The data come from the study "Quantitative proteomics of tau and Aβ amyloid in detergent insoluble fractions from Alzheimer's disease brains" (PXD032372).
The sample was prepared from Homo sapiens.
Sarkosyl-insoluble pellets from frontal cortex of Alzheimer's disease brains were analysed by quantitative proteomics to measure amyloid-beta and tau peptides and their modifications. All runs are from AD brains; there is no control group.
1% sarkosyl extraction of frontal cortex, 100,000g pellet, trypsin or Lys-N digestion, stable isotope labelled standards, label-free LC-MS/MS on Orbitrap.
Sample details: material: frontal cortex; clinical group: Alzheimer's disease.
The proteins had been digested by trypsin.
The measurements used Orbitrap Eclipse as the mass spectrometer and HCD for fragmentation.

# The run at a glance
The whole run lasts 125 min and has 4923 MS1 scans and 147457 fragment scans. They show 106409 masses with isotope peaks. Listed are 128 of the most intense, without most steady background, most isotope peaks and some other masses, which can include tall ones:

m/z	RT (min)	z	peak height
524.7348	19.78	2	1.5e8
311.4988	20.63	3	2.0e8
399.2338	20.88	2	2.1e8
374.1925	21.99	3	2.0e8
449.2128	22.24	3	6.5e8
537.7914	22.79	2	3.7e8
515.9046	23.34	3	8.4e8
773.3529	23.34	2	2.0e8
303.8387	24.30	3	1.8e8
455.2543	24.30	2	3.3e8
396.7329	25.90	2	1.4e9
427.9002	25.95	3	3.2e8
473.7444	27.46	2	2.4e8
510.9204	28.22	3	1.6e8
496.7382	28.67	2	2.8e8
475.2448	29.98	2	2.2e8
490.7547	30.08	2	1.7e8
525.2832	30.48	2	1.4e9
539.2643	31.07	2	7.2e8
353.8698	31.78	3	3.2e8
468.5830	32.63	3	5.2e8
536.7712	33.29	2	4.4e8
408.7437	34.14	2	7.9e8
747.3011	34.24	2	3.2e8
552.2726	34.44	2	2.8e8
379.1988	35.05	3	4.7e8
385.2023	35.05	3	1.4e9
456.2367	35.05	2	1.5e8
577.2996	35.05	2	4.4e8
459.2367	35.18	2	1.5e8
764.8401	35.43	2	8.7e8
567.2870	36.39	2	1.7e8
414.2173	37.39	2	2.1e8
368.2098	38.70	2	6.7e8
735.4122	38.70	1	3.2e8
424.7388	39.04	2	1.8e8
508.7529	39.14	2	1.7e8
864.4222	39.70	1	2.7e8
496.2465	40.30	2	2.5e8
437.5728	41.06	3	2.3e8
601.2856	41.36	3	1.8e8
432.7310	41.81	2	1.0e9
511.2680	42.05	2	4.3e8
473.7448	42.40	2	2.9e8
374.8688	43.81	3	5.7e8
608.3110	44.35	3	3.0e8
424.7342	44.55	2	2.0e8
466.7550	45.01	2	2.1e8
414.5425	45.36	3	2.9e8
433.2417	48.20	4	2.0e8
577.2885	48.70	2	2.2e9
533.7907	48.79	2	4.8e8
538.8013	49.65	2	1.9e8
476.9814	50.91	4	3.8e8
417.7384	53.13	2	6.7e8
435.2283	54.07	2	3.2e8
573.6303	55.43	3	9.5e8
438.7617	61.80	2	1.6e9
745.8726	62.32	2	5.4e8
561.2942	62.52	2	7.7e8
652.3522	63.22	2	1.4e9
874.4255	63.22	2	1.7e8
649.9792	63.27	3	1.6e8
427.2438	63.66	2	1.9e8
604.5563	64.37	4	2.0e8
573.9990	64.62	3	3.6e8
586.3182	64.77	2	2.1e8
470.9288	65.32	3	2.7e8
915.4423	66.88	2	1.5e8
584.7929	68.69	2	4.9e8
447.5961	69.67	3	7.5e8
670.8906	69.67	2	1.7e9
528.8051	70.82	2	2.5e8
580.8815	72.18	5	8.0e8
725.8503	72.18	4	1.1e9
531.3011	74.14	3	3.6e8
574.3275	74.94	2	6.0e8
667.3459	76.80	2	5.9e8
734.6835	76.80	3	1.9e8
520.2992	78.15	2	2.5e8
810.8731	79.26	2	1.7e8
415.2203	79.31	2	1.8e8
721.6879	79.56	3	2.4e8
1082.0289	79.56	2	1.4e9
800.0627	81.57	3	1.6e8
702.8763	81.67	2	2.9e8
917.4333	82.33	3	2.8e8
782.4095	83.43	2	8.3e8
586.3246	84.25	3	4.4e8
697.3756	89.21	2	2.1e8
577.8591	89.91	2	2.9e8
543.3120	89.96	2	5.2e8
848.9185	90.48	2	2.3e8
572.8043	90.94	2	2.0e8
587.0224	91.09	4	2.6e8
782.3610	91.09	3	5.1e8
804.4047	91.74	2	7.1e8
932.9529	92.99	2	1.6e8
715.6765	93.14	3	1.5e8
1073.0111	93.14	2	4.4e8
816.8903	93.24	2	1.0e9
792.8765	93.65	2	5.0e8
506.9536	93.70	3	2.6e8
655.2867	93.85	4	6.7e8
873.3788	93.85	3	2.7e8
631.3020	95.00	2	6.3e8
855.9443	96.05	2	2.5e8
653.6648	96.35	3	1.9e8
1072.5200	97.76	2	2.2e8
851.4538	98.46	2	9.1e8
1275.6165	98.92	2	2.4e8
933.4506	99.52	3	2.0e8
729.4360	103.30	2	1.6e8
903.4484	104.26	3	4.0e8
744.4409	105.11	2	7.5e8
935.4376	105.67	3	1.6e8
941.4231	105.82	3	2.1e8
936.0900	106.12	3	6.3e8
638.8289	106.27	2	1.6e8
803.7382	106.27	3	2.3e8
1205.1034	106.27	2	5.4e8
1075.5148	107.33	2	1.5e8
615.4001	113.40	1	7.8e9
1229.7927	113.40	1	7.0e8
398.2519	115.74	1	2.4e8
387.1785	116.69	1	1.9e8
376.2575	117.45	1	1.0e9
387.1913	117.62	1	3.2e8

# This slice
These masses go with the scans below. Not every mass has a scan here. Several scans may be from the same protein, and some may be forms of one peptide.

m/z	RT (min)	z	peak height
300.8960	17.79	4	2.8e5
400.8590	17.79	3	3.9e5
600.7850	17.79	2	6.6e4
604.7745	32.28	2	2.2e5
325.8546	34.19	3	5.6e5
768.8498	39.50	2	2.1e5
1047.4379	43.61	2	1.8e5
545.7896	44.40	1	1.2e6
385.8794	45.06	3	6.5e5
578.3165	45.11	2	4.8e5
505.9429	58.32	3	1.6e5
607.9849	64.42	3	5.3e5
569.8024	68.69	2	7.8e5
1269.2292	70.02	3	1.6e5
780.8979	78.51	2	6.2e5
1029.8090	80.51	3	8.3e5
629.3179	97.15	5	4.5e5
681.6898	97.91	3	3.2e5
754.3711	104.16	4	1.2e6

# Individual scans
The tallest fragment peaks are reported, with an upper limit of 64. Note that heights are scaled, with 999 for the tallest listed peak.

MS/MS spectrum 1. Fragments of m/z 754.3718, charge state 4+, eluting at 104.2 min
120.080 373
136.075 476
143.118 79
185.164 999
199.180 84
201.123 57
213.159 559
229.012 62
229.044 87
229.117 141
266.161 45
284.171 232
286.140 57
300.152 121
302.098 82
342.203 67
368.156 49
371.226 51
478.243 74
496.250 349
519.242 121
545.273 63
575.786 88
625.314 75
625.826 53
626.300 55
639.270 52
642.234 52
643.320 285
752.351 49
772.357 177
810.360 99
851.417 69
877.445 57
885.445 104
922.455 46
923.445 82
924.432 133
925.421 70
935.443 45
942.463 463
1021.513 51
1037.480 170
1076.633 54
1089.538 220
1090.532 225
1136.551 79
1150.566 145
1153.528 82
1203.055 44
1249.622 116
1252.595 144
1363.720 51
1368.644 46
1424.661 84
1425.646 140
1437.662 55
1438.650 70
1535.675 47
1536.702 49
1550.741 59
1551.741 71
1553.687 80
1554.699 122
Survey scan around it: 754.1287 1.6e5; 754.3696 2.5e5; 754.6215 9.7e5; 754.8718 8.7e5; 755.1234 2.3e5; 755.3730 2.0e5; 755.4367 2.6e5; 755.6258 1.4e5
Proposed peptide: VLLDAVC(+57.02)NHLNLVEGDYFGLEFPDHK (highly likely)
Source protein: FERM, ARHGEF and pleckstrin domain-containing protein 1 (FARP1, Q9Y4F1)
Explained peaks: {"284.171": "y2 +HK", "496.250": "y4 +PD", "643.320": "y5 +F", "772.357": "y6 +E", "942.463": "y8 +GL", "1089.538": "y9 +F", "545.273": "y9^2", "1252.595": "y10 +Y", "1424.661": "y12 +GD", "1553.687": "y13 +E", "213.159": "b2 +VL", "885.445": "b8", "1249.622": "b11 +HLN", "625.314": "b11^2", "266.161": "y2-18", "478.243": "y4-18", "626.300": "y5-17", "1535.675": "y13-18", "185.164": "a2", "201.123": "int LD-28", "229.117": "int LD", "286.140": "int DAV", "300.152": "int LDA", "302.098": "int EGD", "342.203": "int LLD", "368.156": "int YFG", "120.080": "Imm-F", "136.075": "Imm-Y", "1090.532": "y9 isotope", "1554.699": "y13 isotope"}

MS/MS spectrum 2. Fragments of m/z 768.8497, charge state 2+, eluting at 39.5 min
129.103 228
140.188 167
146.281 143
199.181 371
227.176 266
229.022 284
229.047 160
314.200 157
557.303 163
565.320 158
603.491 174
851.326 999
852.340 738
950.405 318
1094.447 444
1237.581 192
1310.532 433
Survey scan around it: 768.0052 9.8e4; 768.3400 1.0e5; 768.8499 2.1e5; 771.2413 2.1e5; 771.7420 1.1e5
Proposed peptide: LLSEGSVGGESEGC(+57.02)R (highly likely)
Source protein: Rho family-interacting cell polarization regulator 2 (RIPOR2, Q9Y4F9)
Explained peaks: {"851.326": "y8", "950.405": "y9 +V", "1094.447": "y11 +GS", "1310.532": "y13 +SE", "227.176": "b2 +LL", "199.181": "a2"}

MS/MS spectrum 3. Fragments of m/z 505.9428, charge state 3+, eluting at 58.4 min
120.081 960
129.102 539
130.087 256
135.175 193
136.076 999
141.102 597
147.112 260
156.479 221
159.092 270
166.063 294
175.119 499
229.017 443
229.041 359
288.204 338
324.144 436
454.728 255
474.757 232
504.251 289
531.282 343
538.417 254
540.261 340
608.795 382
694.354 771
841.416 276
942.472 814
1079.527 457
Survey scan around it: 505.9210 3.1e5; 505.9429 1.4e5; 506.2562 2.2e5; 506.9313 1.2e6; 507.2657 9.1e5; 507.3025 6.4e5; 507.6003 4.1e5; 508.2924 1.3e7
Proposed peptide: unidentified

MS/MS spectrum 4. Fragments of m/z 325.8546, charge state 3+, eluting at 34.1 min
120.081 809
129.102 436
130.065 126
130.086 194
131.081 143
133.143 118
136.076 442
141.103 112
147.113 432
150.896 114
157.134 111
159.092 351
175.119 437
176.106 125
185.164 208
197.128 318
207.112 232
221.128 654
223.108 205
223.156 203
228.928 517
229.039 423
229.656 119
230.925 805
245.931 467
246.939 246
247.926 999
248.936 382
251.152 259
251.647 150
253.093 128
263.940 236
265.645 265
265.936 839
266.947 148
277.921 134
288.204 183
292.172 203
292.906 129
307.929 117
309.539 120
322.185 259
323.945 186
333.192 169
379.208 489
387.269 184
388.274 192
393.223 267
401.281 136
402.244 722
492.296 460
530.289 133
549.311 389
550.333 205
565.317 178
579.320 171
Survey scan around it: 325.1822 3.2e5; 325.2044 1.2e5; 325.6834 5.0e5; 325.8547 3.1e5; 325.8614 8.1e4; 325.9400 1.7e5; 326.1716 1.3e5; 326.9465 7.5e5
Proposed peptide: HLAAHLWK (almost certain)
Source protein: FERM, ARHGEF and pleckstrin domain-containing protein 1 (FARP1, Q9Y4F1)
Explained peaks: {"147.113": "y1 +K", "333.192": "y2 +W", "292.172": "y4^2 +HL", "251.152": "b2 +HL", "322.185": "b3 +A", "393.223": "b4 +A", "530.289": "b5 +H", "265.645": "b5^2", "129.102": "y1-18", "130.086": "y1-17", "223.156": "a2", "159.092": "Imm-W"}

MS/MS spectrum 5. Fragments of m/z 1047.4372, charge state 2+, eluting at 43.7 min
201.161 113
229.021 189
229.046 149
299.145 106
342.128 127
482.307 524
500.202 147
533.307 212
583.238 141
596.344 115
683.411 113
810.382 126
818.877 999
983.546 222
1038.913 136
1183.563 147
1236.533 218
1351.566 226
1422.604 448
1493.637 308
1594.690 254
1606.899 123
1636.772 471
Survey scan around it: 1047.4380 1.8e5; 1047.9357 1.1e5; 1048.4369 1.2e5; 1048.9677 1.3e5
Proposed peptide: SPDEATAADQESEDDLSASR (highly likely)
Source protein: FERM, ARHGEF and pleckstrin domain-containing protein 1 (FARP1, Q9Y4F1)
Explained peaks: {"533.307": "y5", "1236.533": "y11", "1351.566": "y12 +D", "1422.604": "y13 +A", "1493.637": "y14 +A", "1594.690": "y15 +T", "500.202": "b5", "583.238": "b6-18", "342.128": "int PDE"}

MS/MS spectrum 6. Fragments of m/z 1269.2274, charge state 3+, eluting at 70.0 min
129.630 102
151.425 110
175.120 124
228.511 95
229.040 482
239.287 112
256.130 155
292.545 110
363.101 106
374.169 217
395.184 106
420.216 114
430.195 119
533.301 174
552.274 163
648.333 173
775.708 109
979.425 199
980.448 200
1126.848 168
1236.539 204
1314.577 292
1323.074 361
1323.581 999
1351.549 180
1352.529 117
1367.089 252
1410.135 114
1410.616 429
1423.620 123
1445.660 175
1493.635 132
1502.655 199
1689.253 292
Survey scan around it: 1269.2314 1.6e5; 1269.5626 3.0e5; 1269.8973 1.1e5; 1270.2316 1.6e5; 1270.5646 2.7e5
Compared with scan 5, the neutral mass is about 1711.80 Da heavier. Recurring here: that scan's y5, y11, y12 and y14.
Proposed peptide: SSSPAPEFLASSPPDNKSPDEATAADQESEDDLSASR (highly likely)
Source protein: FERM, ARHGEF and pleckstrin domain-containing protein 1 (FARP1, Q9Y4F1)
Explained peaks: {"175.120": "y1 +R", "420.216": "y4 +SAS", "533.301": "y5 +L", "648.333": "y6 +D", "979.425": "y9 +SED", "1236.539": "y11 +QE", "1351.549": "y12 +D", "1493.635": "y14 +AA", "1323.074": "y25^2", "1410.135": "y27^2 +SS", "430.195": "b5", "1314.577": "y25-17^2", "256.130": "int SPA", "374.169": "int PEF", "552.274": "int PPDNK", "1323.581": "y25^2 isotope"}

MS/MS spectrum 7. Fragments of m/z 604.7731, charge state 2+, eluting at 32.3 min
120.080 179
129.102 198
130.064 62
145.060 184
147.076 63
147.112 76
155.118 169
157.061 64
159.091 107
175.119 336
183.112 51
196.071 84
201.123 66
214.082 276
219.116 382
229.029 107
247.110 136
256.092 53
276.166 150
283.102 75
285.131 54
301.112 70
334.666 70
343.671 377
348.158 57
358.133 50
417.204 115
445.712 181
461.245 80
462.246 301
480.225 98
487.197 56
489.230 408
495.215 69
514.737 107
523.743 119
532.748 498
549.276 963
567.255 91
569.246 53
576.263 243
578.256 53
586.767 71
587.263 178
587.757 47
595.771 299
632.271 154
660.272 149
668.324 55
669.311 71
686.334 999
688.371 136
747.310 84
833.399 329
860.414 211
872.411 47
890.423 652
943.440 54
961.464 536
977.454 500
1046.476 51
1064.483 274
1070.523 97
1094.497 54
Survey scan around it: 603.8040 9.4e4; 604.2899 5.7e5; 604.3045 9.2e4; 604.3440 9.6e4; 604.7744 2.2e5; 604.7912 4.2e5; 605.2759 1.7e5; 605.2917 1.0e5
Proposed peptide: GSSSGFHSWTR (almost certain)
Source protein: Neurofilament heavy polypeptide (NEFH, P12036)
Explained peaks: {"175.119": "y1 +R", "276.166": "y2 +T", "462.246": "y3 +W", "549.276": "y4 +S", "686.334": "y5 +H", "343.671": "y5^2", "833.399": "y6 +F", "417.204": "y6^2", "890.423": "y7 +G", "445.712": "y7^2", "977.454": "y8 +S", "489.230": "y8^2", "1064.483": "y9 +S", "532.748": "y9^2", "576.263": "y10^2 +S", "145.060": "b2 +GS", "660.272": "b7", "747.310": "b8 +S", "668.324": "y5-18", "669.311": "y5-17", "334.666": "y5-18^2", "872.411": "y7-18", "480.225": "y8-18^2", "1046.476": "y9-18", "523.743": "y9-18^2", "567.255": "y10-18^2", "214.082": "b3-18", "301.112": "b4-18", "358.133": "b5-18", "632.271": "a7", "595.771": "parent-18^2", "285.131": "int FH", "120.080": "Imm-F", "159.091": "Imm-W"}

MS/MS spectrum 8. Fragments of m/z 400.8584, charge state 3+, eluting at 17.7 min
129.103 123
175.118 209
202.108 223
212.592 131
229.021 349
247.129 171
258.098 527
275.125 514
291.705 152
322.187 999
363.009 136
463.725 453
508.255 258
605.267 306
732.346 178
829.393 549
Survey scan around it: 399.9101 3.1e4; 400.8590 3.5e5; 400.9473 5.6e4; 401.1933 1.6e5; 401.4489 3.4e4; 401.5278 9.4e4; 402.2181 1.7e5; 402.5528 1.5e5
Proposed peptide: HHPPSHADFR (almost certain)
Source protein: FERM, ARHGEF and pleckstrin domain-containing protein 1 (FARP1, Q9Y4F1)
Explained peaks: {"175.118": "y1 +R", "322.187": "y2 +F", "508.255": "y4 +AD", "732.346": "y6 +SH", "829.393": "y7 +P", "463.725": "y8^2 +P", "275.125": "b2 +HH", "247.129": "a2", "605.267": "int PPSHAD"}

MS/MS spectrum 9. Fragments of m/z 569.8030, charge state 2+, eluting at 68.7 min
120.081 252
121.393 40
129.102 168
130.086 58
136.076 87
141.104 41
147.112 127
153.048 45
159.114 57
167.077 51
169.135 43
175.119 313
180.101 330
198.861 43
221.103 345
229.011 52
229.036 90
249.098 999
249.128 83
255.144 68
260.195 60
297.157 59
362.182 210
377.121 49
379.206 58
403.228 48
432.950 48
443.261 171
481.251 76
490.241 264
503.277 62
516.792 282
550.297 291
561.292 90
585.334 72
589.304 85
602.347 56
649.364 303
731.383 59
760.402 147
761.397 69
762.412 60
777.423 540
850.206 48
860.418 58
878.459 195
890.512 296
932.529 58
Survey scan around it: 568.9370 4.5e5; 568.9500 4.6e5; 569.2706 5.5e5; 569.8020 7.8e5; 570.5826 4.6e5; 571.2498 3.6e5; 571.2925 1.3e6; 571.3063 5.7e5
Proposed peptide: (-17.03)-QHIQVFIDR (almost certain)
Source protein: ATP-binding cassette sub-family F member 3 (ABCF3, Q9NUQ8)
Explained peaks: {"175.119": "y1 +R", "403.228": "y3 +ID", "550.297": "y4 +F", "649.364": "y5 +V", "777.423": "y6 +Q", "890.512": "y7 +I", "249.098": "b2 +(-17.03)-QH", "362.182": "b3 +I", "490.241": "b4 +Q", "589.304": "b5 +V", "760.402": "y6-17", "221.103": "a2", "561.292": "parent-17^2", "379.206": "int HIQ", "120.081": "Imm-F"}

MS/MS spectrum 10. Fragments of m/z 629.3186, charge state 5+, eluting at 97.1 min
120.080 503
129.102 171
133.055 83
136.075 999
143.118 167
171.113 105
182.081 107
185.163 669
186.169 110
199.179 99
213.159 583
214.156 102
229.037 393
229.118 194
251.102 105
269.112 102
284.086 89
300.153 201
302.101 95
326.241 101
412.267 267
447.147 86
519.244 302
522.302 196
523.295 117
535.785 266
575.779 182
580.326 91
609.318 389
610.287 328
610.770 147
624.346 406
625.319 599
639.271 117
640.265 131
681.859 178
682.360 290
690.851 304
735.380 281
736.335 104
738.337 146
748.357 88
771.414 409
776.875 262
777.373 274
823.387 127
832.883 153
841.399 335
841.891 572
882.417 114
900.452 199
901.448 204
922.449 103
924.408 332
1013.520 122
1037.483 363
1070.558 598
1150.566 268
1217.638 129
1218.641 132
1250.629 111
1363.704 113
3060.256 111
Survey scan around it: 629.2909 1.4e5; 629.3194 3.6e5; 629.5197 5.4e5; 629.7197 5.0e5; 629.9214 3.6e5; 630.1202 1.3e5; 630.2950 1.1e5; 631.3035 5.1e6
Relative to scan 1, this peptide measures about 128.10 Da heavier. The peaks in common include scan 1's b2 and b11^2. Shifted by that mass: scan 1's y2 to 412.267 (y3 here), y4 to 624.346 (y5 here), y6 to 900.452 (y7 here), y8 to 1070.558 (y9 here), y9 to 1217.638 (y10 here).
Proposed peptide: VLLDAVC(+57.02)NHLNLVEGDYFGLEFPDHKK (almost certain)
Source protein: FERM, ARHGEF and pleckstrin domain-containing protein 1 (FARP1, Q9Y4F1)
Explained peaks: {"412.267": "y3 +HKK", "624.346": "y5 +PD", "900.452": "y7 +EF", "1070.558": "y9 +GL", "535.785": "y9^2", "1217.638": "y10 +F", "609.318": "y10^2", "690.851": "y11^2 +Y", "748.357": "y12^2 +D", "776.875": "y13^2 +G", "841.399": "y14^2 +E", "901.448": "y23^3", "213.159": "b2 +VL", "326.241": "b3 +L", "771.414": "b7", "625.319": "b11^2", "681.859": "b12^2 +L", "129.102": "y1-18", "832.883": "y14-17^2", "882.417": "y15-17^2", "185.163": "a2", "143.118": "int AV-28", "171.113": "int AV", "229.118": "int LD", "300.153": "int LDA", "120.080": "Imm-F", "136.075": "Imm-Y", "186.169": "a2 isotope", "682.360": "b12^2 isotope", "777.373": "y13^2 isotope", "1218.641": "y10 isotope"}

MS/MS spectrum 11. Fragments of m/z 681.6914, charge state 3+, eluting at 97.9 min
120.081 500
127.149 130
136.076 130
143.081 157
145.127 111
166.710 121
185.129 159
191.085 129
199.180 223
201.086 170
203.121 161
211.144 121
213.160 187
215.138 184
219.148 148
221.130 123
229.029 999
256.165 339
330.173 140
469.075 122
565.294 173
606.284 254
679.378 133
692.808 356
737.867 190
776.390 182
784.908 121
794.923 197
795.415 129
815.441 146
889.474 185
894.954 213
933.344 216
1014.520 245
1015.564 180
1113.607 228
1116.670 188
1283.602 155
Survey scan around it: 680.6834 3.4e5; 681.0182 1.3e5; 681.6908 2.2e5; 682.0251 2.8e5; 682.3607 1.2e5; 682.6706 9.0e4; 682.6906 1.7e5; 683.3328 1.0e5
Proposed peptide: AALAEITEMVAQLHGTM(+15.99)IK (highly likely)
Source protein: FERM, ARHGEF and pleckstrin domain-containing protein 1 (FARP1, Q9Y4F1)
Explained peaks: {"565.294": "y5", "815.441": "y7 +LH", "1113.607": "y10 +VAQ", "737.867": "y13^2 +TEM", "143.081": "b2 +AA", "256.165": "b3 +L"}

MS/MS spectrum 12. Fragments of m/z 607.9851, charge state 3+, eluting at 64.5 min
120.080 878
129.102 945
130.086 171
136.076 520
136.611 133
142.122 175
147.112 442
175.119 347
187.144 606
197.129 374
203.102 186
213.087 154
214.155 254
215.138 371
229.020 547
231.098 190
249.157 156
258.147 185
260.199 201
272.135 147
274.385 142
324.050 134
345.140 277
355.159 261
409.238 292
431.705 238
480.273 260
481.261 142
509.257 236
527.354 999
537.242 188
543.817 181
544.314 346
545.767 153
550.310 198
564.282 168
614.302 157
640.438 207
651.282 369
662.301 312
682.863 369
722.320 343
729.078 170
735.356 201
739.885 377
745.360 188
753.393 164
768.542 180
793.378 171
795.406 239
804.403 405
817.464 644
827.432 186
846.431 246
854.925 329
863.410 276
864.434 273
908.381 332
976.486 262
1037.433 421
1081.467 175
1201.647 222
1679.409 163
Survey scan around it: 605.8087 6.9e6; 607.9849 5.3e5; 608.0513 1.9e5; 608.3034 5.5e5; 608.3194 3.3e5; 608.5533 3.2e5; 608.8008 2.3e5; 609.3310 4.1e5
Proposed peptide: ITENYDC(+57.02)GTKLPGLLK (almost certain)
Source protein: ATP-binding cassette sub-family F member 3 (ABCF3, Q9NUQ8)
Explained peaks: {"147.112": "y1 +K", "260.199": "y2 +L", "187.144": "y3^2 +L", "527.354": "y5 +PG", "640.438": "y6 +L", "768.542": "y7 +K", "543.817": "y10^2 +C(+57.02)GT", "1201.647": "y11 +D", "682.863": "y12^2 +Y", "739.885": "y13^2 +N", "804.403": "y14^2 +E", "854.925": "y15^2 +T", "215.138": "b2 +IT", "129.102": "y1-18", "130.086": "y1-17", "795.406": "y14-18^2", "846.431": "y15-17^2", "197.129": "b2-18", "345.140": "int TEN", "136.076": "Imm-Y"}

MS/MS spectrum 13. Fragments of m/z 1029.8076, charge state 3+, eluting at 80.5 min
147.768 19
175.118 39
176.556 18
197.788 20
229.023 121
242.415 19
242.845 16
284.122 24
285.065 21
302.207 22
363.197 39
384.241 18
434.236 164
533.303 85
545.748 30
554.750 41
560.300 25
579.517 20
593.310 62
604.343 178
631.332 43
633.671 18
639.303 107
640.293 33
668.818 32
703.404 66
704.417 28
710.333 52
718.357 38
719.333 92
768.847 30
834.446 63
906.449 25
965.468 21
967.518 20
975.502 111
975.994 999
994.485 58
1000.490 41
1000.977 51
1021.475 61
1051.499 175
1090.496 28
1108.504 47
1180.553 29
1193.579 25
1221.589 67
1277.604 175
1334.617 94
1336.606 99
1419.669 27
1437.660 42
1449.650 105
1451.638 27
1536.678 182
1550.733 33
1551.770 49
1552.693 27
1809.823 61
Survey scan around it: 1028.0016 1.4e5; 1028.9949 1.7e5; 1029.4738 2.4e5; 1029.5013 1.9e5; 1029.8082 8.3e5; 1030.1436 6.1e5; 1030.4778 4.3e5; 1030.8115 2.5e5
Proposed peptide: FRGAGAASSTDSLDTLSN(+0.98)GPEGC(+57.02)MVAVATSR selected as M+1 (highly likely)
Source protein: Neurofilament heavy polypeptide (NEFH, P12036)
Explained peaks: {"175.118": "y1 +R", "363.197": "y3 +TS", "434.236": "y4 +A", "533.303": "y5 +V", "604.343": "y6 +A", "703.404": "y7 +V", "834.446": "y8 +M", "994.485": "y9 +C(+57.02)", "1051.499": "y10 +G", "1180.553": "y11 +E", "1277.604": "y12 +P", "639.303": "y12^2", "1334.617": "y13 +G", "1449.650": "y14 +N(+0.98)", "1536.678": "y15 +S", "768.847": "y15^2", "560.300": "b6", "631.332": "b7 +A", "718.357": "b8 +S", "906.449": "b10 +ST", "1021.475": "b11 +D", "1108.504": "b12 +S", "554.750": "b12^2", "1221.589": "b13 +L", "1336.606": "b14 +D", "668.818": "b14^2", "1437.660": "b15 +T", "719.333": "b15^2", "1550.733": "b16 +L", "1809.823": "b19 +SN(+0.98)G", "1090.496": "b12-18", "545.748": "b12-18^2", "1419.669": "b15-18", "710.333": "b15-18^2", "284.122": "int GPE"}

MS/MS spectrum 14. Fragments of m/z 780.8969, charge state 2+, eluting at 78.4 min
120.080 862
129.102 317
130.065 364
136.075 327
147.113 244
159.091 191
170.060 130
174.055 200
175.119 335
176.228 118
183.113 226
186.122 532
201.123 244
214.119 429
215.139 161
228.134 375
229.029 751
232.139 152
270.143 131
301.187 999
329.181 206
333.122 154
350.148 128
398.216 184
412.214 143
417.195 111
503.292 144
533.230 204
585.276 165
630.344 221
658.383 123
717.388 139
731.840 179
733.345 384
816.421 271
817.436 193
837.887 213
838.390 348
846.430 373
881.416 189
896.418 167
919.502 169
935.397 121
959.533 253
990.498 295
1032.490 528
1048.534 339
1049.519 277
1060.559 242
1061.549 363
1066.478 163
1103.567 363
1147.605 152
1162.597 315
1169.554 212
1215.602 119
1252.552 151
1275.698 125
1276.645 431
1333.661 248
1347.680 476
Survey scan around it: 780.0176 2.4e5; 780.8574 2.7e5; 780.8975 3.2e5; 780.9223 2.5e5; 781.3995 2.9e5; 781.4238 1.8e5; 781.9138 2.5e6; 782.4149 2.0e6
Proposed peptide: NVASETLLSLGEDGR (almost certain)
Source protein: Rho family-interacting cell polarization regulator 2 (RIPOR2, Q9Y4F9)
Explained peaks: {"175.119": "y1 +R", "232.139": "y2 +G", "533.230": "y5 +GED", "733.345": "y7 +SL", "846.430": "y8 +L", "1060.559": "y10 +TL", "1276.645": "y12 +SE", "1347.680": "y13 +A", "214.119": "b2 +NV", "186.122": "a2"}
Looks chimeric with: INTESSLWSLEPGK, charge 2, m/z 780.90; its peaks: y1 147.113, b2 228.134, y3 301.187, b3 329.181, y6 630.344, y7 816.421, y10 1103.567, y12 1333.661

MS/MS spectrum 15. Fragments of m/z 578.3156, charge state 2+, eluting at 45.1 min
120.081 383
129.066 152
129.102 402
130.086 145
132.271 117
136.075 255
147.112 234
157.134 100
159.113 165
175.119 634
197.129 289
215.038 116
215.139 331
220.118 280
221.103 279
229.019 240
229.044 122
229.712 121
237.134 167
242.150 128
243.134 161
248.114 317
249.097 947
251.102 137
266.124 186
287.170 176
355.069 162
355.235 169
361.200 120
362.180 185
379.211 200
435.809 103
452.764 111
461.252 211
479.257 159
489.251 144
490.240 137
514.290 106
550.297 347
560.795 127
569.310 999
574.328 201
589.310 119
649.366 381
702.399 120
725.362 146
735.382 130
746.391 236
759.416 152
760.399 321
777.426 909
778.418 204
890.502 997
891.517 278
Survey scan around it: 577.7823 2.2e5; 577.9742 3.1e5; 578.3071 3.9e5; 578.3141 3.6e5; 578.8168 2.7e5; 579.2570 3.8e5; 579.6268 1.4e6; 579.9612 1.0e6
Against scan 9, this peptide measures about 17.03 Da heavier. Recurring here: that scan's y1, y4, y5, y6 and y7. Moved by the same mass: that scan's b2 to 266.124, b3 to 379.211.
Proposed peptide: QHIQVFIDR (almost certain)
Source protein: ATP-binding cassette sub-family F member 3 (ABCF3, Q9NUQ8)
Explained peaks: {"175.119": "y1 +R", "550.297": "y4 +FID", "649.366": "y5 +V", "777.426": "y6 +Q", "890.502": "y7 +I", "514.290": "y8^2 +H", "266.124": "b2 +QH", "379.211": "b3 +I", "759.416": "y6-18", "760.399": "y6-17", "248.114": "b2-18", "249.097": "b2-17", "361.200": "b3-18", "362.180": "b3-17", "489.251": "b4-18", "490.240": "b4-17", "589.310": "b5-17", "735.382": "b6-18", "569.310": "parent-18^2", "242.150": "int IQ", "120.081": "Imm-F"}

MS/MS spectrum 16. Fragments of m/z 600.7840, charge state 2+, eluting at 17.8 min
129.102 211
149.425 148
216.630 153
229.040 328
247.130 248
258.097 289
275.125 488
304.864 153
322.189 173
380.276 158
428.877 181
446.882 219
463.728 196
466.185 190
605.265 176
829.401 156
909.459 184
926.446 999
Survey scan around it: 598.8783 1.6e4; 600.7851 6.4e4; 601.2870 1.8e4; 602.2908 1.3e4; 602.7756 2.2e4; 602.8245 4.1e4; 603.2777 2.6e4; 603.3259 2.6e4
Same neutral mass as scan 8, at another charge and at about the same time. Recurring here: scan 8's b2, y2, y7 and y8^2.
Proposed peptide: HHPPSHADFR (highly likely)
Source protein: FERM, ARHGEF and pleckstrin domain-containing protein 1 (FARP1, Q9Y4F1)
Explained peaks: {"322.189": "y2 +FR", "829.401": "y7", "926.446": "y8 +P", "463.728": "y8^2", "275.125": "b2 +HH", "247.130": "a2", "605.265": "int PPSHAD"}

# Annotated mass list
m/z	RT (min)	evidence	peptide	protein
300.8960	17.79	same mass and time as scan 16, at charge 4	HHPPSHADFR	FARP1
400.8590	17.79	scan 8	HHPPSHADFR	FARP1
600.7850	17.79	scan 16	HHPPSHADFR	FARP1
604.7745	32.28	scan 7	GSSSGFHSWTR	NEFH
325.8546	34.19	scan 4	HLAAHLWK	FARP1
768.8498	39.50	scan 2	LLSEGSVGGESEGC(+57.02)R	RIPOR2
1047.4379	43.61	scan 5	SPDEATAADQESEDDLSASR	FARP1
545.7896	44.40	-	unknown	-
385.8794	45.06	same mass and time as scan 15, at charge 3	QHIQVFIDR	ABCF3
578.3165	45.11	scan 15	QHIQVFIDR	ABCF3
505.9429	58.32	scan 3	unknown	-
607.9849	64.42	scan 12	ITENYDC(+57.02)GTKLPGLLK	ABCF3
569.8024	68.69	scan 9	(-17.03)-QHIQVFIDR	ABCF3
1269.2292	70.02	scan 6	SSSPAPEFLASSPPDNKSPDEATAADQESEDDLSASR	FARP1
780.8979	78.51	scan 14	NVASETLLSLGEDGR	RIPOR2
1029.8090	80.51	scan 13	FRGAGAASSTDSLDTLSN(+0.98)GPEGC(+57.02)MVAVATSR selected as M+1	NEFH
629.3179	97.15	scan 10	VLLDAVC(+57.02)NHLNLVEGDYFGLEFPDHKK	FARP1
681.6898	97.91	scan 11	AALAEITEMVAQLHGTM(+15.99)IK	FARP1
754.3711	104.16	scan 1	VLLDAVC(+57.02)NHLNLVEGDYFGLEFPDHK	FARP1

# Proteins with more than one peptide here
- Scans 1, 4, 5, 6, 8, 10, 11 and 16: 7 peptides of FERM, ARHGEF and pleckstrin domain-containing protein 1 (FARP1, Q9Y4F1). These scans cover residues 64-90, 636-643, 702-711, 715-733 and 861-897 of its 1045 residues.
- Scans 2 and 14: 2 peptides of Rho family-interacting cell polarization regulator 2 (RIPOR2, Q9Y4F9). These scans cover residues 583-597 and 1026-1040 of its 1068 residues.
- Scans 7 and 13: 2 peptides of Neurofilament heavy polypeptide (NEFH, P12036). These scans cover residues 42-52 and 65-95 of its 1020 residues.
- Scans 9, 12 and 15: 2 peptides of ATP-binding cassette sub-family F member 3 (ABCF3, Q9NUQ8). These scans cover residues 96-111 and 435-443 of its 709 residues.